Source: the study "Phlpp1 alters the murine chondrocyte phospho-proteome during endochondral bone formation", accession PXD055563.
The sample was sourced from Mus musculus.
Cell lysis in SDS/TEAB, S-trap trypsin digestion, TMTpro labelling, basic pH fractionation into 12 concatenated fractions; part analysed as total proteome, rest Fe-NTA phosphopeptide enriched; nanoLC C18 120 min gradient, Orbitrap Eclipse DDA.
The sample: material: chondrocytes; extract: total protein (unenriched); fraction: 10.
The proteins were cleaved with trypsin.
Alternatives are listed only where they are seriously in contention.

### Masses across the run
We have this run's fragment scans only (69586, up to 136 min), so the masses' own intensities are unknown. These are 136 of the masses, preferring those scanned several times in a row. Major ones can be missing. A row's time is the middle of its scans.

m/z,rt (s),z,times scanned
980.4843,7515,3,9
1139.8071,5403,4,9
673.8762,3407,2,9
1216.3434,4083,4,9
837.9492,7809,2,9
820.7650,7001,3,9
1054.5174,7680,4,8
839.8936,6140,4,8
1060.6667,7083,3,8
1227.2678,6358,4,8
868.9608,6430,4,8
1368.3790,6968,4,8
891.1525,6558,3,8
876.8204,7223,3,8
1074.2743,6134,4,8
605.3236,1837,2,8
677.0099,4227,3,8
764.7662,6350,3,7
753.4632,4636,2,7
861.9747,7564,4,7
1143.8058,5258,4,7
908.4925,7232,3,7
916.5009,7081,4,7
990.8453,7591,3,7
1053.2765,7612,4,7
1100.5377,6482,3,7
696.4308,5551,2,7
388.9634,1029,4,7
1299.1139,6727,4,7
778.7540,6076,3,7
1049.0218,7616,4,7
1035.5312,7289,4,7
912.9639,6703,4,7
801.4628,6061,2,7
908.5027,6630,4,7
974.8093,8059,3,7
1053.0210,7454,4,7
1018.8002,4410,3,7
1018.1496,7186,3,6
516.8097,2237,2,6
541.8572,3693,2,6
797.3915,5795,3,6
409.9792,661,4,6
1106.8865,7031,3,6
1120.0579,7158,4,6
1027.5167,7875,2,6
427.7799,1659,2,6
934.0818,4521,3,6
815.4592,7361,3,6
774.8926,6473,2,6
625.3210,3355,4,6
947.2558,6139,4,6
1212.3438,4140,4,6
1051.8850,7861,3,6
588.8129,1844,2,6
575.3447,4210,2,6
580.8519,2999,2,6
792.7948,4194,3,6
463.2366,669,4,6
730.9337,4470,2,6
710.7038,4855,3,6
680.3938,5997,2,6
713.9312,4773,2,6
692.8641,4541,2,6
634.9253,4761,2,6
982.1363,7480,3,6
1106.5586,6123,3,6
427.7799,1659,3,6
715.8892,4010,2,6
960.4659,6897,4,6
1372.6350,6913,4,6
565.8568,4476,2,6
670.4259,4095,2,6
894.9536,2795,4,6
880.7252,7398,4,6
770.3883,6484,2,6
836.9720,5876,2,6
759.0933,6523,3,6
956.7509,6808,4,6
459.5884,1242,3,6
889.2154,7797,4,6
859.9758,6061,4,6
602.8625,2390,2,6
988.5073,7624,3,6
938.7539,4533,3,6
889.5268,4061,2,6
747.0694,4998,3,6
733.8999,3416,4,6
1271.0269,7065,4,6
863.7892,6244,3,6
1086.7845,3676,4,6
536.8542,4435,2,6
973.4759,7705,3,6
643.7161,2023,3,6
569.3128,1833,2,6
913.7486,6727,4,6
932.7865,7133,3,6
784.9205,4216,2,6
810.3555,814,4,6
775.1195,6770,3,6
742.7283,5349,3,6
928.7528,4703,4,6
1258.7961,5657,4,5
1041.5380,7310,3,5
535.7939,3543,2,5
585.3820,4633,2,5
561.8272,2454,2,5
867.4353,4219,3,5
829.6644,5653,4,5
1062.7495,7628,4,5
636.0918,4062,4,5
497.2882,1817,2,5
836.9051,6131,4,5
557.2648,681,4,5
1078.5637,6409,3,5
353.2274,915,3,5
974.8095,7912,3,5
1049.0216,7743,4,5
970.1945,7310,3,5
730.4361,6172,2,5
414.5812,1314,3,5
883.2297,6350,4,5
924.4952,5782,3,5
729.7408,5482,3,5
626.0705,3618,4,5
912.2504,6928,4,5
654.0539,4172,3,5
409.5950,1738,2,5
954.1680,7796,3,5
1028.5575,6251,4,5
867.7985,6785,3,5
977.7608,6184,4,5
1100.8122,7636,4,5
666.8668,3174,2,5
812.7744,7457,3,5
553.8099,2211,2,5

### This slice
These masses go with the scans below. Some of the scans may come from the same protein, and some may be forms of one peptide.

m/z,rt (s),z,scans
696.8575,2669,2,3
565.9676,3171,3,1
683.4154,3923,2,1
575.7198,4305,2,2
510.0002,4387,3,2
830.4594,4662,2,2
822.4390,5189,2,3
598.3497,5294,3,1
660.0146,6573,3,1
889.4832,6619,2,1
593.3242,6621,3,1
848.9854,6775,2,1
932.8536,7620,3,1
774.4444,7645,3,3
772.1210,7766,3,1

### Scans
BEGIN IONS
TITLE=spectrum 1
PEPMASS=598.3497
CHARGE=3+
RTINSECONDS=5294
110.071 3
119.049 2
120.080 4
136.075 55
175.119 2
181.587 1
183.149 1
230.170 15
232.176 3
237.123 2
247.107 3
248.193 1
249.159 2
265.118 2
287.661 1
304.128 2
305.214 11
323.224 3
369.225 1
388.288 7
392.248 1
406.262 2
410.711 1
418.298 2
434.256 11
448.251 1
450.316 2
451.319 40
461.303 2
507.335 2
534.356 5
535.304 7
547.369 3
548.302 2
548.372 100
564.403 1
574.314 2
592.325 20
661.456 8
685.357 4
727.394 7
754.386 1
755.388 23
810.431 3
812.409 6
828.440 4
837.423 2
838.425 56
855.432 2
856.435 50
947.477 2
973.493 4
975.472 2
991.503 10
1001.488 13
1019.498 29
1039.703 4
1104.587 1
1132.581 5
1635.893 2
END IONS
Hits:
  (tmtpro)-ETGYTYILPK(tmtpro) - 99%
Ions assigned: Y immonium 136.075 | YT-CO internal 237.123 | YT-H2O internal 247.107 | YT internal 265.118 | tag ion 305.214 | a1 406.262 | b1 434.256 | y1 451.319 | b2 535.304 | y2 548.372 | b3-H2O 574.314 | b3 592.325 | y3 661.456 | a4 727.394 | b4 755.388 | a5 828.440 | b5-H2O 838.425 | b5 856.435 | a6 991.503 | b6-H2O 1001.488 | b6 1019.498 | a7 1104.587 | b7 1132.581

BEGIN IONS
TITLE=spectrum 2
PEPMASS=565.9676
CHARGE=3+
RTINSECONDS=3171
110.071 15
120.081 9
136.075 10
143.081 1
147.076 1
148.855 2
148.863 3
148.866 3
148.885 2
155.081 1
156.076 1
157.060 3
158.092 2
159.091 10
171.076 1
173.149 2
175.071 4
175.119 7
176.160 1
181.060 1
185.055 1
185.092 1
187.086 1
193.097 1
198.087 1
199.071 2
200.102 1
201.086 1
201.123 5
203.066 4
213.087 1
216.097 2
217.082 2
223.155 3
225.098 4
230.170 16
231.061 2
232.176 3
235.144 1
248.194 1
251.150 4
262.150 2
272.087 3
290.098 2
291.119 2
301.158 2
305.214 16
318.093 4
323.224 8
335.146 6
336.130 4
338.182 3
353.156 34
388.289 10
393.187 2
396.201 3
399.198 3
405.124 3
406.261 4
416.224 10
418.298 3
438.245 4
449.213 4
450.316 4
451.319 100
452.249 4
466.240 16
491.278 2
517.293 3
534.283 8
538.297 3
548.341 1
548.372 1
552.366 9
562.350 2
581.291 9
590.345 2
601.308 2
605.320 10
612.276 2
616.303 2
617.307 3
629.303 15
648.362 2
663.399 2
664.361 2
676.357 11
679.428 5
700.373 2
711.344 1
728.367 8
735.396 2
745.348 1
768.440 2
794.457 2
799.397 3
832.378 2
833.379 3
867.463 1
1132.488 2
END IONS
Hits:
  TNHIYVSSDDIK(tmtpro) - 99%
Ions assigned: H immonium 110.071 | Y immonium 136.075 | SS-CO internal 147.076 | SS-H2O internal 157.060 | SS internal 175.071 | SD-H2O internal 185.055 | b2-H2O 198.087 | b2-NH3 199.071 | SD internal 203.066 | b2 216.097 | HI-CO internal 223.155 | DD internal 231.061 | HI internal 251.150 | SSD-H2O internal 272.087 | SSD internal 290.098 | tag ion 305.214 | SDD internal 318.093 | b3-H2O 335.146 | b3-NH3 336.130 | b3 353.156 | b7-H2O++ 399.198 | SSDD internal 405.124 | a4 438.245 | b4-NH3 449.213 | y1 451.319 | b4 466.240 | a5 601.308 | b5-NH3 612.276 | b5 629.303 | y3 679.428 | a6 700.373 | b6-NH3 711.344 | b6 728.367 | y4 794.457 | b10 1132.488

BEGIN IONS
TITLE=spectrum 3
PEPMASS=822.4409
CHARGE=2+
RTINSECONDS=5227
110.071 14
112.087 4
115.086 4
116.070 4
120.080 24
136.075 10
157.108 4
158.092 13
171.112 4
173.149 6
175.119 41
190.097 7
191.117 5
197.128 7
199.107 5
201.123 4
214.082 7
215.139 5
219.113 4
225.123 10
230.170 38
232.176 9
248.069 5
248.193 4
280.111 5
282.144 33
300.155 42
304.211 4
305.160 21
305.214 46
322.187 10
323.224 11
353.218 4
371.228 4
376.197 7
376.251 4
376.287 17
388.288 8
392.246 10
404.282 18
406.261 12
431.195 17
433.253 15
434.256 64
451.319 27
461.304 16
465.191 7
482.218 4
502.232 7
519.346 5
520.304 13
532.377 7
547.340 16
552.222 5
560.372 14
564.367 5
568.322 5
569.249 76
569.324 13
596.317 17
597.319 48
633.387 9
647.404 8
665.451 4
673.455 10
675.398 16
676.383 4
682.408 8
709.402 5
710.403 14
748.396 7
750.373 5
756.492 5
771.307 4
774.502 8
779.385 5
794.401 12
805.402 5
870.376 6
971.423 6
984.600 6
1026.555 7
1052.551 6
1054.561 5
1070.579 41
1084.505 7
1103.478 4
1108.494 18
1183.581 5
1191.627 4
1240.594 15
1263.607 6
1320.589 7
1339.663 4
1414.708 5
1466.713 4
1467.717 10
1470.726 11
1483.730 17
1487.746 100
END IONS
Hits:
  (tmtpro)-VGVLTVSDSC(cam)FR - 99%
Ions assigned: R-NH3 immonium 112.087 | F immonium 120.080 | y1-H2O 157.108 | y1-NH3 158.092 | y1 175.119 | y2-NH3 305.160 | tag ion 305.214 | y2 322.187 | GVLT internal 371.228 | a1 376.287 | b1 404.282 | b2 461.304 | y3-NH3 465.191 | y3 482.218 | a3 532.377 | y4-NH3 552.222 | b3 560.372 | y4 569.249 | b4 673.455 | b5-H2O 756.492 | y6 771.307 | b5 774.502 | y7 870.376 | y8 971.423 | y9 1084.505 | y10 1183.581 | y11 1240.594

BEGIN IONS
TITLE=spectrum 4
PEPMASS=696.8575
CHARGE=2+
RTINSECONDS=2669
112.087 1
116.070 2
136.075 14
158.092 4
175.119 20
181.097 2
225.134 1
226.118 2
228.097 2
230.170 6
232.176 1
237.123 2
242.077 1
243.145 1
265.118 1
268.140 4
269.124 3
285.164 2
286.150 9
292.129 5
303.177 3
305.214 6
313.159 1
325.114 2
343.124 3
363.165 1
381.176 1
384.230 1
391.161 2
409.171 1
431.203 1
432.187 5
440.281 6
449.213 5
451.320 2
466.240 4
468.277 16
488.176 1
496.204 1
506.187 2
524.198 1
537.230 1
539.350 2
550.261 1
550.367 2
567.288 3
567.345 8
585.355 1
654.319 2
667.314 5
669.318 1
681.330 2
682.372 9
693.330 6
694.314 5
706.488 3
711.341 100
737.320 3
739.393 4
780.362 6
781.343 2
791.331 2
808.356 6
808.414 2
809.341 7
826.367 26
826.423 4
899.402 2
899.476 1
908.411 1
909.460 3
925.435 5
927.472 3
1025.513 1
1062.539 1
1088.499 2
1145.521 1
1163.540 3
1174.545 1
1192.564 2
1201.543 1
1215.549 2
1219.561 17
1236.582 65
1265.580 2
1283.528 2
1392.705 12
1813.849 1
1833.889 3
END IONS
Hits:
  (tmtpro)-YVN(deam)GSTYQR - 99%
Ions assigned: R-NH3 immonium 112.087 | Y immonium 136.075 | y1-NH3 158.092 | y1 175.119 | TY-CO internal 237.123 | TY internal 265.118 | y2-H2O 285.164 | y2-NH3 286.150 | YQ internal 292.129 | y2 303.177 | tag ion 305.214 | GSTY internal 409.171 | a1 440.281 | y3-NH3 449.213 | y3 466.240 | b1 468.277 | a2 539.350 | y4-NH3 550.261 | y4 567.288 | b2 567.345 | y5 654.319 | b3 682.372 | y6-H2O 693.330 | y6-NH3 694.314 | y6 711.341 | b4 739.393 | y7-H2O 808.356 | b5-H2O 808.414 | y7-NH3 809.341 | y7 826.367 | b5 826.423 | a6 899.476 | y8-NH3 908.411 | b6-H2O 909.460 | y8 925.435 | b6 927.472 | precursor 1392.705

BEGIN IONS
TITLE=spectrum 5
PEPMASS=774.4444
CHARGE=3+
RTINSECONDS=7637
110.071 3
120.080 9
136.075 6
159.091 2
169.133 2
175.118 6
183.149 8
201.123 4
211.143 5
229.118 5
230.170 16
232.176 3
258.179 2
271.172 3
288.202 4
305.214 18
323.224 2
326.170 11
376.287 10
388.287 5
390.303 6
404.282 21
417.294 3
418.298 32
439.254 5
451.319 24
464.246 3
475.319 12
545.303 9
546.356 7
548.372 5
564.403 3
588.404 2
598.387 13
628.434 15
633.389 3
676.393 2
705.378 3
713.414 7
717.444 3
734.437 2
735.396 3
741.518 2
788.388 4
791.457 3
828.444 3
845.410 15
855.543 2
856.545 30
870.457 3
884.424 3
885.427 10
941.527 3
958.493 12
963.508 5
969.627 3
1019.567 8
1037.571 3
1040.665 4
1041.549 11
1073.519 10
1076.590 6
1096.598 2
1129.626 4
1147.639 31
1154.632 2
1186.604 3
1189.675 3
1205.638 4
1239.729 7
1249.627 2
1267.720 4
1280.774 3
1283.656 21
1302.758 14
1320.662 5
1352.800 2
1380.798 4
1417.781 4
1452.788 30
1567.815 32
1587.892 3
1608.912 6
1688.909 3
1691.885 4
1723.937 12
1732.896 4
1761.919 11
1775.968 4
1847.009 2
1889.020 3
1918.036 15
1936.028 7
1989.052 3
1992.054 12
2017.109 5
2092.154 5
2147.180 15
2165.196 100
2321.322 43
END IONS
Hits:
  (tmtpro)-VAASTGIDLLLLDDFK(tmtpro) with a sodium ion in place of a proton (+21.982 Da); the site is not settled - 90%
Ions assigned: F immonium 120.080 | tag ion 305.214 | a1 376.287 | b1 404.282 | y1 451.319 | b2 475.319 | b3 546.356 | y2 598.387 | b4 633.389 | y3 713.414 | b5 734.437 | b6 791.457 | y4 828.444 | y5 941.527 | b8 1041.549 | b9 1154.632 | a10 1239.729 | b10 1267.720 | y8 1280.774 | a11 1352.800 | b11 1380.798 | y9 1417.781 | y11 1587.892 | b13 1608.912 | b14 1723.937 | y13 1775.968 | y14 1847.009 | y15 1918.036 | precursor 2321.322

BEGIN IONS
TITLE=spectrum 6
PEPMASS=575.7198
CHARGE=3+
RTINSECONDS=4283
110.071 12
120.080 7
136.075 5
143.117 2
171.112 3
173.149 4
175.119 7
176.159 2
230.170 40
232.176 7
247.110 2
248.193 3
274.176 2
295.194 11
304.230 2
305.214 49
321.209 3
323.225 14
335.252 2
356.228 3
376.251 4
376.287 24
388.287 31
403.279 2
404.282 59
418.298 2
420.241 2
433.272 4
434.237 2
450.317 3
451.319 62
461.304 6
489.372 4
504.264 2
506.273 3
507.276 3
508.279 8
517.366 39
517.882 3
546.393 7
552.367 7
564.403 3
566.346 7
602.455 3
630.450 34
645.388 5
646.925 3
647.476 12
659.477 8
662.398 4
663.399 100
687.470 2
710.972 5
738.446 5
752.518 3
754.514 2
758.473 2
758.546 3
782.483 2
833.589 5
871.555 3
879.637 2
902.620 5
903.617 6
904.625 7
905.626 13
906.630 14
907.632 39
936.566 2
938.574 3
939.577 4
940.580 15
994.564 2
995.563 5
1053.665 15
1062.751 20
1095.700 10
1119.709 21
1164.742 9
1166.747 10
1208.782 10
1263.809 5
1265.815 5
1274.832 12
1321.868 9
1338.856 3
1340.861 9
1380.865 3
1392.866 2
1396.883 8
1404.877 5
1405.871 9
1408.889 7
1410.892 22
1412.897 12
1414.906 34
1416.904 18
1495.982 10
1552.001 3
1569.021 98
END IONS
Hits:
  (tmtpro)-VILK(tmtpro)PDK(tmtpro) - 99%
Ions assigned: tag ion 305.214 | a1 376.287 | b1 404.282 | y1 451.319 | a2 489.372 | b2 517.366 | y2 566.346 | a3 602.455 | b3 630.450 | y3-H2O 645.388 | ILK(tmtpro) internal 659.477 | y3 663.399 | LK(tmtpro)PD internal 758.473 | b4 1062.751 | y4 1095.700 | y5 1208.782 | b6 1274.832 | y6 1321.868

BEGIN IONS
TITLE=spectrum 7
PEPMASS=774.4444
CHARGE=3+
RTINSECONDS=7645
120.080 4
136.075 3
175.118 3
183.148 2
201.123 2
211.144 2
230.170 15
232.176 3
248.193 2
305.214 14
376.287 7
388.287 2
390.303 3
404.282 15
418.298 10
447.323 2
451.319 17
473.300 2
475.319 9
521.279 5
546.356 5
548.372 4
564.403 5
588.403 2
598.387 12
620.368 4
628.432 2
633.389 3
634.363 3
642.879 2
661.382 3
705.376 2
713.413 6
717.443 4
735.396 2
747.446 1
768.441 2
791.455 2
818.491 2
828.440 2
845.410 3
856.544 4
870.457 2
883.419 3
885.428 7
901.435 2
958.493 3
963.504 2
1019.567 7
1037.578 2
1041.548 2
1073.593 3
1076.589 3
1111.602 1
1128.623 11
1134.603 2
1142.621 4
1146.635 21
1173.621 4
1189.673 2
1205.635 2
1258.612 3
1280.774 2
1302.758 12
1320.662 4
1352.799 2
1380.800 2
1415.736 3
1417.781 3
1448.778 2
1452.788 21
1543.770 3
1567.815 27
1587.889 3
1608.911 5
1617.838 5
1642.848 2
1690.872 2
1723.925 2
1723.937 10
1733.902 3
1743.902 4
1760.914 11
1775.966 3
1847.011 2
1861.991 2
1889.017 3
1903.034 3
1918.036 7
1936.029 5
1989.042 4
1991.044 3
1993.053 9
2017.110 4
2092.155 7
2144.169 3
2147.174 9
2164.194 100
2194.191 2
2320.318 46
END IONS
Same precursor as scan 5 and at about the same time. A modification may sit on another residue here, which would move the fragments between the two sites. The peaks in common include that scan's y1, y2, y3, y9, y11, y13, y14 and y15.
Hits:
  (tmtpro)-VAASTGIDLLLLDDFK(tmtpro) and a sodium ion in place of a proton (+21.982 Da), position not fixed by the fragments - 90%
Ions assigned: F immonium 120.080 | tag ion 305.214 | a1 376.287 | b1 404.282 | a2 447.323 | y1 451.319 | b2 475.319 | b3 546.356 | y2 598.387 | b4 633.389 | y8-H2O++ 642.879 | y3 713.413 | precursor-H2O+++ 768.441 | b6 791.455 | y5 963.504 | b8 1019.567 | y6 1076.589 | y7 1189.673 | y8 1302.758 | y9 1417.781 | y11 1587.889 | b13 1608.911 | b14 1723.937 | y13 1775.966 | y14 1847.011 | y15 1918.036

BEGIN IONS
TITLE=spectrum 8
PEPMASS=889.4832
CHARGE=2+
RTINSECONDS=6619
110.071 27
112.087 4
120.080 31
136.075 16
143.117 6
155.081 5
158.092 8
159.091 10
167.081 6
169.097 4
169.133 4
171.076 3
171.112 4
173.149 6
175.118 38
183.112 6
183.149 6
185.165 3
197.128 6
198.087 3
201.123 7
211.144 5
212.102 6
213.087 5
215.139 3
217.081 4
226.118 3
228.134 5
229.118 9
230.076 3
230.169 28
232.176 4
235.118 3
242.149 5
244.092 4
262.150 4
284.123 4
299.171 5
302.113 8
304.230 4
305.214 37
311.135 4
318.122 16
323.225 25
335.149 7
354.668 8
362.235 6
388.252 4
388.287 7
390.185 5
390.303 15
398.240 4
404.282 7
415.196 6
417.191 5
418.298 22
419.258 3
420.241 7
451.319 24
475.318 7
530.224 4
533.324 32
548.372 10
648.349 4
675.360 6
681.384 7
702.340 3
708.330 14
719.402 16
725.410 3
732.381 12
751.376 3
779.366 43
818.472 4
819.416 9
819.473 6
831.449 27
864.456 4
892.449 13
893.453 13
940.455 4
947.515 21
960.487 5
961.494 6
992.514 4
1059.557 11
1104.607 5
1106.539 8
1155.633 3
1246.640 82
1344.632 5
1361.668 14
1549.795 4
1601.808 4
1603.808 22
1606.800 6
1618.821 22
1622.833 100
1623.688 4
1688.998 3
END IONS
Hits:
  (tmtpro)-LDWVEVGLQVC(cam)R - 99%
Ions assigned: R-NH3 immonium 112.087 | y1-NH3 158.092 | W immonium 159.091 | y1 175.118 | GLQ internal 299.171 | tag ion 305.214 | y2-NH3 318.122 | y2 335.149 | a1 390.303 | VGLQ internal 398.240 | WVE internal 415.196 | y3-NH3 417.191 | b1 418.298 | DWVE internal 530.224 | b2 533.324 | y5 675.360 | b3 719.402 | y6 732.381 | b4 818.472 | y7 831.449 | b5 947.515 | y8 960.487 | y9 1059.557

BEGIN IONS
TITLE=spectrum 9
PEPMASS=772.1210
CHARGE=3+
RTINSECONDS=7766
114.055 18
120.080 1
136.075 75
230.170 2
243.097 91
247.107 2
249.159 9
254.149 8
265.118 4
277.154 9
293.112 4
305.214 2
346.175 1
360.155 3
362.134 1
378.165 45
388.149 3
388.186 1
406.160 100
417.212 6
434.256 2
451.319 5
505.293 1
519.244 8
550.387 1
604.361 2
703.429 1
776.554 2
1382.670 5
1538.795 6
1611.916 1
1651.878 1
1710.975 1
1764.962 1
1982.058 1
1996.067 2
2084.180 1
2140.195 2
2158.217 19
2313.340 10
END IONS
Hits:
  (tmtpro)-EAVVNTQELLDLLVK(tmtpro) with a sodium ion in place of a proton (+21.982 Da) (unlocalised) - 40%
  something else - 60%
Ions assigned: tag ion 305.214 | b1 434.256 | y1 451.319 | b2 505.293 | y2 550.387 | b3 604.361 | b4 703.429 | y4 776.554 | b11 1538.795 | y11 1611.916 | b12 1651.878 | y12 1710.975 | b13 1764.962

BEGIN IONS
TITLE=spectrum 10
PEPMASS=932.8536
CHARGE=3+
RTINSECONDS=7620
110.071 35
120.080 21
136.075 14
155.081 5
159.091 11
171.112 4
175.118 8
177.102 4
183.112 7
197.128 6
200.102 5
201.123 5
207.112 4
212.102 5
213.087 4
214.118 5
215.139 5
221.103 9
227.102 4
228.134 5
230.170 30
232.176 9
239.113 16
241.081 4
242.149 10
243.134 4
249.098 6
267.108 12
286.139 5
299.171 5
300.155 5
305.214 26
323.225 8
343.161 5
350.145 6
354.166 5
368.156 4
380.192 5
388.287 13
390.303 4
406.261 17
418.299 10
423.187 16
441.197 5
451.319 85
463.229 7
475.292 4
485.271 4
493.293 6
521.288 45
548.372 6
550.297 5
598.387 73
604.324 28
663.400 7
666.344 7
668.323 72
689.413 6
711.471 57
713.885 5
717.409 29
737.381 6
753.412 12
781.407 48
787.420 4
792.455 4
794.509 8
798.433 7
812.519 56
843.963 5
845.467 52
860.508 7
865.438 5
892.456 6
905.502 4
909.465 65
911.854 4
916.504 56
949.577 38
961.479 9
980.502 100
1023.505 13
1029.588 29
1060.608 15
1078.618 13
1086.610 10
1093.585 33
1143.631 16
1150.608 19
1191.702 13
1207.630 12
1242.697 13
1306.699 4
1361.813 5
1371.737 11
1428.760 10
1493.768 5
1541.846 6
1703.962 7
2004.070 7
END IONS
Hits:
  (tmtpro)-TDM(ox)IQALGGVEGILEHTLFK(tmtpro) - 99%
Ions assigned: H immonium 110.071 | F immonium 120.080 | LG internal 171.112 | TL-H2O internal 197.128 | QA internal 200.102 | GGV internal 214.118 | TL internal 215.139 | HT-H2O internal 221.103 | LGG internal 228.134 | HT internal 239.113 | IQ internal 242.149 | LE internal 243.134 | EH-H2O internal 249.098 | EH internal 267.108 | GVE internal 286.139 | ALGG internal 299.171 | EGI internal 300.155 | tag ion 305.214 | GGVE internal 343.161 | EHT-H2O internal 350.145 | EHT internal 368.156 | LEH internal 380.192 | b1 406.261 | y1 451.319 | y5++ 475.292 | a2 493.293 | b2 521.288 | y2 598.387 | b3-CH4SO 604.324 | b3 668.323 | y3 711.471 | b4-CH4SO 717.409 | a4 753.412 | b4 781.407 | y4-H2O 794.509 | y4 812.519 | b5-CH4SO 845.467 | b5 909.465 | b6-CH4SO 916.504 | y5 949.577 | b6 980.502 | b7-CH4SO 1029.588 | y6-H2O 1060.608 | y6 1078.618 | b8-CH4SO 1086.610 | b7 1093.585 | b9-CH4SO 1143.631 | b8 1150.608 | y7 1191.702 | b9 1207.630 | b10-CH4SO 1242.697 | b10 1306.699 | y9 1361.813 | b11-CH4SO 1371.737 | b12-CH4SO 1428.760 | b13-CH4SO 1541.846 | y13 1703.962

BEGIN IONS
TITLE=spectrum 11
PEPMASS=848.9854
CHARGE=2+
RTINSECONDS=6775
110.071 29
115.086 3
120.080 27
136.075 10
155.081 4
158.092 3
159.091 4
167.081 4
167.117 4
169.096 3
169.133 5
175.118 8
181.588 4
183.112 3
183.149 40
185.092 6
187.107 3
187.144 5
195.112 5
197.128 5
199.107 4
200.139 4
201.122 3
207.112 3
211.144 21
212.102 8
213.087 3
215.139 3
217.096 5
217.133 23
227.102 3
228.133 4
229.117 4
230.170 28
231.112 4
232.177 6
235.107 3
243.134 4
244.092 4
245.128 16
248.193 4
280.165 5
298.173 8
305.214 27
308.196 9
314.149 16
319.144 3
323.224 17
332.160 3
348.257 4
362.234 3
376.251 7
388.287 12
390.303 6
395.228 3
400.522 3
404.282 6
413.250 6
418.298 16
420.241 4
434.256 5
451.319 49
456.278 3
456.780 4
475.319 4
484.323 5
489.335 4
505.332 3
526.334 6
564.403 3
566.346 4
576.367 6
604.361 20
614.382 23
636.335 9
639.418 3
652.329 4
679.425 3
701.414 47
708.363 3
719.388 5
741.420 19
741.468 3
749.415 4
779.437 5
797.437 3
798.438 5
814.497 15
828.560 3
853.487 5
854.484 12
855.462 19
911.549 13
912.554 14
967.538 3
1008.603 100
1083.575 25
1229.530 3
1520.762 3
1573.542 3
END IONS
Hits:
  FSPIPFPPLSYK(tmtpro) - 99%
Ions assigned: F immonium 120.080 | Y immonium 136.075 | a2 207.112 | b2-H2O 217.096 | b2 235.107 | SPI-H2O internal 280.165 | SPI internal 298.173 | tag ion 305.214 | PIP internal 308.196 | b3-H2O 314.149 | b3 332.160 | SPIP internal 395.228 | y1 451.319 | y2 614.382 | y3 701.414 | y4 814.497 | y5 911.549 | y5 iso1 912.554 | y6 1008.603 | b10 1083.575

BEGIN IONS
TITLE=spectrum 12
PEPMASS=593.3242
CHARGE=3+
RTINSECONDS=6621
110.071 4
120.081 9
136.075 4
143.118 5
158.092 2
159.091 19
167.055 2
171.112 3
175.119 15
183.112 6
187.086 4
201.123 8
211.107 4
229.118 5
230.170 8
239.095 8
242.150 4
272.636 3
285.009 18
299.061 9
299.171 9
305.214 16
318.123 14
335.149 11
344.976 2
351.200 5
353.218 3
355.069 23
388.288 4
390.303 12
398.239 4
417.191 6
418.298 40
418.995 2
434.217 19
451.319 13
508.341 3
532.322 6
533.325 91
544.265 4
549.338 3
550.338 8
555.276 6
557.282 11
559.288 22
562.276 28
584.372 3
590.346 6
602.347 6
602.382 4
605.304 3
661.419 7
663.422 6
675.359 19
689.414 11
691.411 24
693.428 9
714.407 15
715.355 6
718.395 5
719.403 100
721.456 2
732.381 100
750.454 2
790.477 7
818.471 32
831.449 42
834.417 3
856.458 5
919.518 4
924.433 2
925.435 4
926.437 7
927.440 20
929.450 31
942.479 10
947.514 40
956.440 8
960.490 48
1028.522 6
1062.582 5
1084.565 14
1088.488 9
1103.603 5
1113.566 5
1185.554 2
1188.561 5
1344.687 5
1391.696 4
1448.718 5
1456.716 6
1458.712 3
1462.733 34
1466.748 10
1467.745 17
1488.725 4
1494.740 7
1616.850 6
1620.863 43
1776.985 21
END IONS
The same neutral mass as scan 8, at another charge and at about the same time. Recurring here: that scan's b4, b5, y1, y2, y5, y6, y7 and y8.
Hits:
  (tmtpro)-LDWVEVGLQVC(cam)R - 99%
Ions assigned: GL-CO internal 143.118 | y1-NH3 158.092 | W immonium 159.091 | GL internal 171.112 | y1 175.119 | VE-CO internal 201.123 | VE-H2O internal 211.107 | VE internal 229.118 | LQ internal 242.150 | GLQ internal 299.171 | tag ion 305.214 | y2-NH3 318.123 | y2 335.149 | a1 390.303 | VGLQ internal 398.239 | y3-NH3 417.191 | b1 418.298 | y3 434.217 | b2 533.325 | y4-H2O 544.265 | y4 562.276 | y5 675.359 | a3 691.411 | y6-NH3 715.355 | b3 719.403 | y6 732.381 | a4 790.477 | b4 818.471 | y7 831.449 | a5 919.518 | y8-H2O 942.479 | b5 947.514 | y8 960.490 | b7 1103.603

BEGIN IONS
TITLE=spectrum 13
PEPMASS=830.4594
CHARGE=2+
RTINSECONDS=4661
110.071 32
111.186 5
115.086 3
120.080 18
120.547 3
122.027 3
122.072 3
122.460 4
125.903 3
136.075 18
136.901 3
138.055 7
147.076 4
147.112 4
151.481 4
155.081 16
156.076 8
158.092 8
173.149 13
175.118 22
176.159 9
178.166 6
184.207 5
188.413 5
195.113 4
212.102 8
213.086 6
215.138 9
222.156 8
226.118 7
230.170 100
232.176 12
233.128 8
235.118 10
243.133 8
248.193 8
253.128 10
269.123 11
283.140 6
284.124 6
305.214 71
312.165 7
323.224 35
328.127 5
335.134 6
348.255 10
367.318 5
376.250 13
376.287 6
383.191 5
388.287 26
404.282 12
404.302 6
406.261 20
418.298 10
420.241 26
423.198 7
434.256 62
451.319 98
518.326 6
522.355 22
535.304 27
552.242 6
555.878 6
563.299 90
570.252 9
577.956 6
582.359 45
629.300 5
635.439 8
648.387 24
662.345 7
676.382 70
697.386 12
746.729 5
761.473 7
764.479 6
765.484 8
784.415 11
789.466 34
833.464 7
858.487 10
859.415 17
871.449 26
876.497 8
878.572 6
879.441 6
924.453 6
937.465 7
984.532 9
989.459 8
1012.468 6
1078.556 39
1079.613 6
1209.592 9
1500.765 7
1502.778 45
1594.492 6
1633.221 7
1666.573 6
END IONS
Hits:
  (tmtpro)-EELLSSDMK(tmtpro) - 99%
Ions assigned: tag ion 305.214 | a1 406.261 | b1 434.256 | y1 451.319 | a2 535.304 | b2 563.299 | y2 582.359 | a3 648.387 | b3 676.382 | y3 697.386 | a4 761.473 | y4 784.415 | b4 789.466 | b5-H2O 858.487 | y5 871.449 | b5 876.497 | y6 984.532 | b7 1078.556 | y7-H2O 1079.613 | b8 1209.592

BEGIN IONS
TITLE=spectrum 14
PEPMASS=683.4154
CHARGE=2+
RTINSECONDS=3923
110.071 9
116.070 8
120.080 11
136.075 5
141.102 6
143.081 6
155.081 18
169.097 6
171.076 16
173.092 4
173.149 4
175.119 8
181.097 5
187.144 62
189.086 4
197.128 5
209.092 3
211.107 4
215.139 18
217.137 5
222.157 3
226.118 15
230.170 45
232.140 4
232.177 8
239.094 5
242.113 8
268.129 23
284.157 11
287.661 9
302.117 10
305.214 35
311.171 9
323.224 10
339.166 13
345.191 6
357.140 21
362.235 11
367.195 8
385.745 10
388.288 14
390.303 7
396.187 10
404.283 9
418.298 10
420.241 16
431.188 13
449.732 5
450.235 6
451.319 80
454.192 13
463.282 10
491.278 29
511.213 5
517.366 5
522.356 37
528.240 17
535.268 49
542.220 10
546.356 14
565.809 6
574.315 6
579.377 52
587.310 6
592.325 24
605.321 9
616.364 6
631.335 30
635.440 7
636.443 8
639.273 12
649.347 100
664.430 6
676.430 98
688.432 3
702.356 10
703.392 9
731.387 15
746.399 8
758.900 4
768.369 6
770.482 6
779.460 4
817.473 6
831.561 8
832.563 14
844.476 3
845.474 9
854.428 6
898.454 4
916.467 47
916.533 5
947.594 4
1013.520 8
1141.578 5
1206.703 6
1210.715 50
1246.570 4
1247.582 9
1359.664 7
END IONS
Hits:
  (tmtpro)-DDPVLAK(tmtpro) - 90%
Ions assigned: tag ion 305.214 | b1 420.241 | y1 451.319 | y2 522.356 | b2 535.268 | y3 635.440 | a4 703.392 | b4 731.387 | y5 831.561 | b5 844.476

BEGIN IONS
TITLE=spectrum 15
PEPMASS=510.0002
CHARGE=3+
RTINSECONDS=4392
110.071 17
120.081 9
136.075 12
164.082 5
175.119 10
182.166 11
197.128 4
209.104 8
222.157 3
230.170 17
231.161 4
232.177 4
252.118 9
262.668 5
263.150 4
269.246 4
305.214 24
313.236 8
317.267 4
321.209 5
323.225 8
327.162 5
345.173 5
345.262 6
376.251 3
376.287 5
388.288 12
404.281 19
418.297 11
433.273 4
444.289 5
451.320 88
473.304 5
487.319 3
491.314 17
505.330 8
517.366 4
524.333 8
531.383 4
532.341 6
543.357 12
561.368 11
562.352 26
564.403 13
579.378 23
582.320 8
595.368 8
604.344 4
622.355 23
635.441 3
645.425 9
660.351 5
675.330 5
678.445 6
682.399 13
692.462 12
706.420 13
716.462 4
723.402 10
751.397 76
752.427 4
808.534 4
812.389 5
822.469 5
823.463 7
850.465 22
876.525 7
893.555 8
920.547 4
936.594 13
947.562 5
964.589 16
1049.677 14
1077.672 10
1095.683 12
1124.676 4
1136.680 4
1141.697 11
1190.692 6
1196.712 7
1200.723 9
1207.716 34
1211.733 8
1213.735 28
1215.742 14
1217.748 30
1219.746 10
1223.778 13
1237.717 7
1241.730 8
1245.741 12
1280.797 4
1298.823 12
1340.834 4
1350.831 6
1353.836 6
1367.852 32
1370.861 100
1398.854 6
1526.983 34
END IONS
Hits:
  (tmtpro)-RVYLGALK(tmtpro) - 98%
Ions assigned: Y immonium 136.075 | b1++ 231.161 | tag ion 305.214 | y1 451.320 | b2-NH3 543.357 | y2 564.403 | y3 635.441 | y4 692.462 | b3-NH3 706.420 | b5-NH3 876.525 | b5 893.555 | a6 936.594 | b6-NH3 947.562 | b6 964.589 | a7 1049.677 | b7 1077.672
Likely interfering peptide: (tmtpro)-VSMEVVQK(tmtpro)/3 at m/z 509.97, with b2 491.314 | y2 579.378 | b3 622.355 | y3 678.445 | b4 751.397 | b5 850.465

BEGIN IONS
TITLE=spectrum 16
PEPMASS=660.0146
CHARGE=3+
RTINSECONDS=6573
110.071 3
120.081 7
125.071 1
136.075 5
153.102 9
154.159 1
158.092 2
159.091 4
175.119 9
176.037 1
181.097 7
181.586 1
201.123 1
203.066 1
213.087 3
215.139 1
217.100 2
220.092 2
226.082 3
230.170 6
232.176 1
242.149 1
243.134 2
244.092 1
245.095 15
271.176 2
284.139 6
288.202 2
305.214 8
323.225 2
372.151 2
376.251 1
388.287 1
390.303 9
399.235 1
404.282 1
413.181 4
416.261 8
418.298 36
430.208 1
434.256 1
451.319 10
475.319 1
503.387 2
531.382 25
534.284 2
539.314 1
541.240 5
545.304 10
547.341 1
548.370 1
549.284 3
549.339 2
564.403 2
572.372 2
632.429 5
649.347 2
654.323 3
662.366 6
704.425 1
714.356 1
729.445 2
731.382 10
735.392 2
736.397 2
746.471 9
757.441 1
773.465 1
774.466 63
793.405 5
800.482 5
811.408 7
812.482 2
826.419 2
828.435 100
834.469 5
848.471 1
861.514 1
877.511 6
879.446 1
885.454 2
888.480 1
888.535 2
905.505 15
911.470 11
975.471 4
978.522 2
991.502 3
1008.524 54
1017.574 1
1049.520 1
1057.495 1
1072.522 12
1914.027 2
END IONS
Hits:
  (tmtpro)-LLENMPM(ox)PWEQIR picked at isotope +1 - 98%
Ions assigned: y1-NH3 158.092 | W immonium 159.091 | y1 175.119 | LE-CO internal 215.139 | PM(ox)-CO internal 217.100 | EN-H2O internal 226.082 | QI internal 242.149 | LE internal 243.134 | EN internal 244.092 | PM(ox) internal 245.095 | y2-NH3 271.176 | PW internal 284.139 | y2 288.202 | tag ion 305.214 | a1 390.303 | y3-NH3 399.235 | PWE internal 413.181 | y3 416.261 | b1 418.298 | a2 503.387 | b2 531.382 | PWEQ internal 541.240 | y4 545.304 | a3 632.429 | PWEQI internal 654.323 | y5-NH3 714.356 | y5 731.382 | a4 746.471 | b4-NH3 757.441 | b4 774.466 | y6-NH3 811.408 | y6 828.435 | a5 877.511 | b5-NH3 888.480 | b5 905.505 | y7-CH4SO 911.470 | y7 975.471 | y8-CH4SO 1008.524 | y8 1072.522

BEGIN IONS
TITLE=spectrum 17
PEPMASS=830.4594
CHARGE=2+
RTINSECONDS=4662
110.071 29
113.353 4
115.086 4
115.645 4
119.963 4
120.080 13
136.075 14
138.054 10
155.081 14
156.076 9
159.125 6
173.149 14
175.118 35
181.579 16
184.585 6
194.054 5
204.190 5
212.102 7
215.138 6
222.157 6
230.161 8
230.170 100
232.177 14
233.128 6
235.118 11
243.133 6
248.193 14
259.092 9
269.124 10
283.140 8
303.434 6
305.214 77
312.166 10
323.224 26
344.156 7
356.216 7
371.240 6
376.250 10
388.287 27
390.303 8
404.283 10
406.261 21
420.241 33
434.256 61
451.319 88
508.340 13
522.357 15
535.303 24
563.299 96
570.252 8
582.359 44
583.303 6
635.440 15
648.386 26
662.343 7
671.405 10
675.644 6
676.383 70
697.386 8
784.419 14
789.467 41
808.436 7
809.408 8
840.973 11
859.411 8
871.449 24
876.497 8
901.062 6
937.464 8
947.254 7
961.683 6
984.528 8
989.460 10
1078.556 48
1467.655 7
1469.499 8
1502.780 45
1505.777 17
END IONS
The same precursor as scan 13 and at about the same time. Recurring here: scan 13's b5, b7, y1, y2, y3, y4, y5 and y6.
Hits:
  (tmtpro)-EELLSSDMK(tmtpro) - 99%
Ions assigned: EL-CO internal 215.138 | EL internal 243.133 | tag ion 305.214 | ELL internal 356.216 | a1 406.261 | b1 434.256 | y1 451.319 | a2 535.303 | b2 563.299 | y2 582.359 | a3 648.386 | b3 676.383 | y3 697.386 | y4 784.419 | b4 789.467 | y5 871.449 | b5 876.497 | y6 984.528 | b7 1078.556

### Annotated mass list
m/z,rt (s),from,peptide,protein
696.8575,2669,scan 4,(tmtpro)-YVN(deam)GSTYQR,Prpf8
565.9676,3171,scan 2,TNHIYVSSDDIK(tmtpro),Prpf8
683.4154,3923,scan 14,(tmtpro)-DDPVLAK(tmtpro),Riox2
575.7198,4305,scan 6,(tmtpro)-VILK(tmtpro)PDK(tmtpro),Prpf8
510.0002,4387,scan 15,(tmtpro)-RVYLGALK(tmtpro),Prpf8
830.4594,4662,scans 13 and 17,(tmtpro)-EELLSSDMK(tmtpro),Riox2
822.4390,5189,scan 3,(tmtpro)-VGVLTVSDSC(cam)FR,Gphn
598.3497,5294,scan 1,(tmtpro)-ETGYTYILPK(tmtpro),Prpf8
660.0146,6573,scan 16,(tmtpro)-LLENMPM(ox)PWEQIR picked at isotope +1,Prpf8
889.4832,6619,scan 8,(tmtpro)-LDWVEVGLQVC(cam)R,Prpf8
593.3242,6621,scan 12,(tmtpro)-LDWVEVGLQVC(cam)R,Prpf8
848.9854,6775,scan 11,FSPIPFPPLSYK(tmtpro),Prpf8
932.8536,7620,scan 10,(tmtpro)-TDM(ox)IQALGGVEGILEHTLFK(tmtpro),Prpf8
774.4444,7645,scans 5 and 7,(tmtpro)-VAASTGIDLLLLDDFK(tmtpro) with a sodium ion in place of a proton (+21.982 Da); the site is not settled,Mcu
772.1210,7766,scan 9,"(tmtpro)-EAVVNTQELLDLLVK(tmtpro), carrying a sodium ion in place of a proton (+21.982 Da) at an undetermined site (only a guess)","Prpf8, if the peptide is right"

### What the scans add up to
- Scans 1, 2, 4, 6, 8, 10, 11, 12, 15 and 16: 9 peptides of Pre-mRNA-processing-splicing factor 8 (Prpf8, Q99PV0). These scans cover residues 86-93, 102-114, 219-227, 487-498, 822-833, 1472-1491, 1952-1958 and 2087-2108 of its 2335 residues. Scan 9 may belong here too.
- Scans 13, 14 and 17: 2 peptides of Ribosomal oxygenase 2 (Riox2, Q8CD15). These scans cover residues 69-75 and 323-331 of its 465 residues.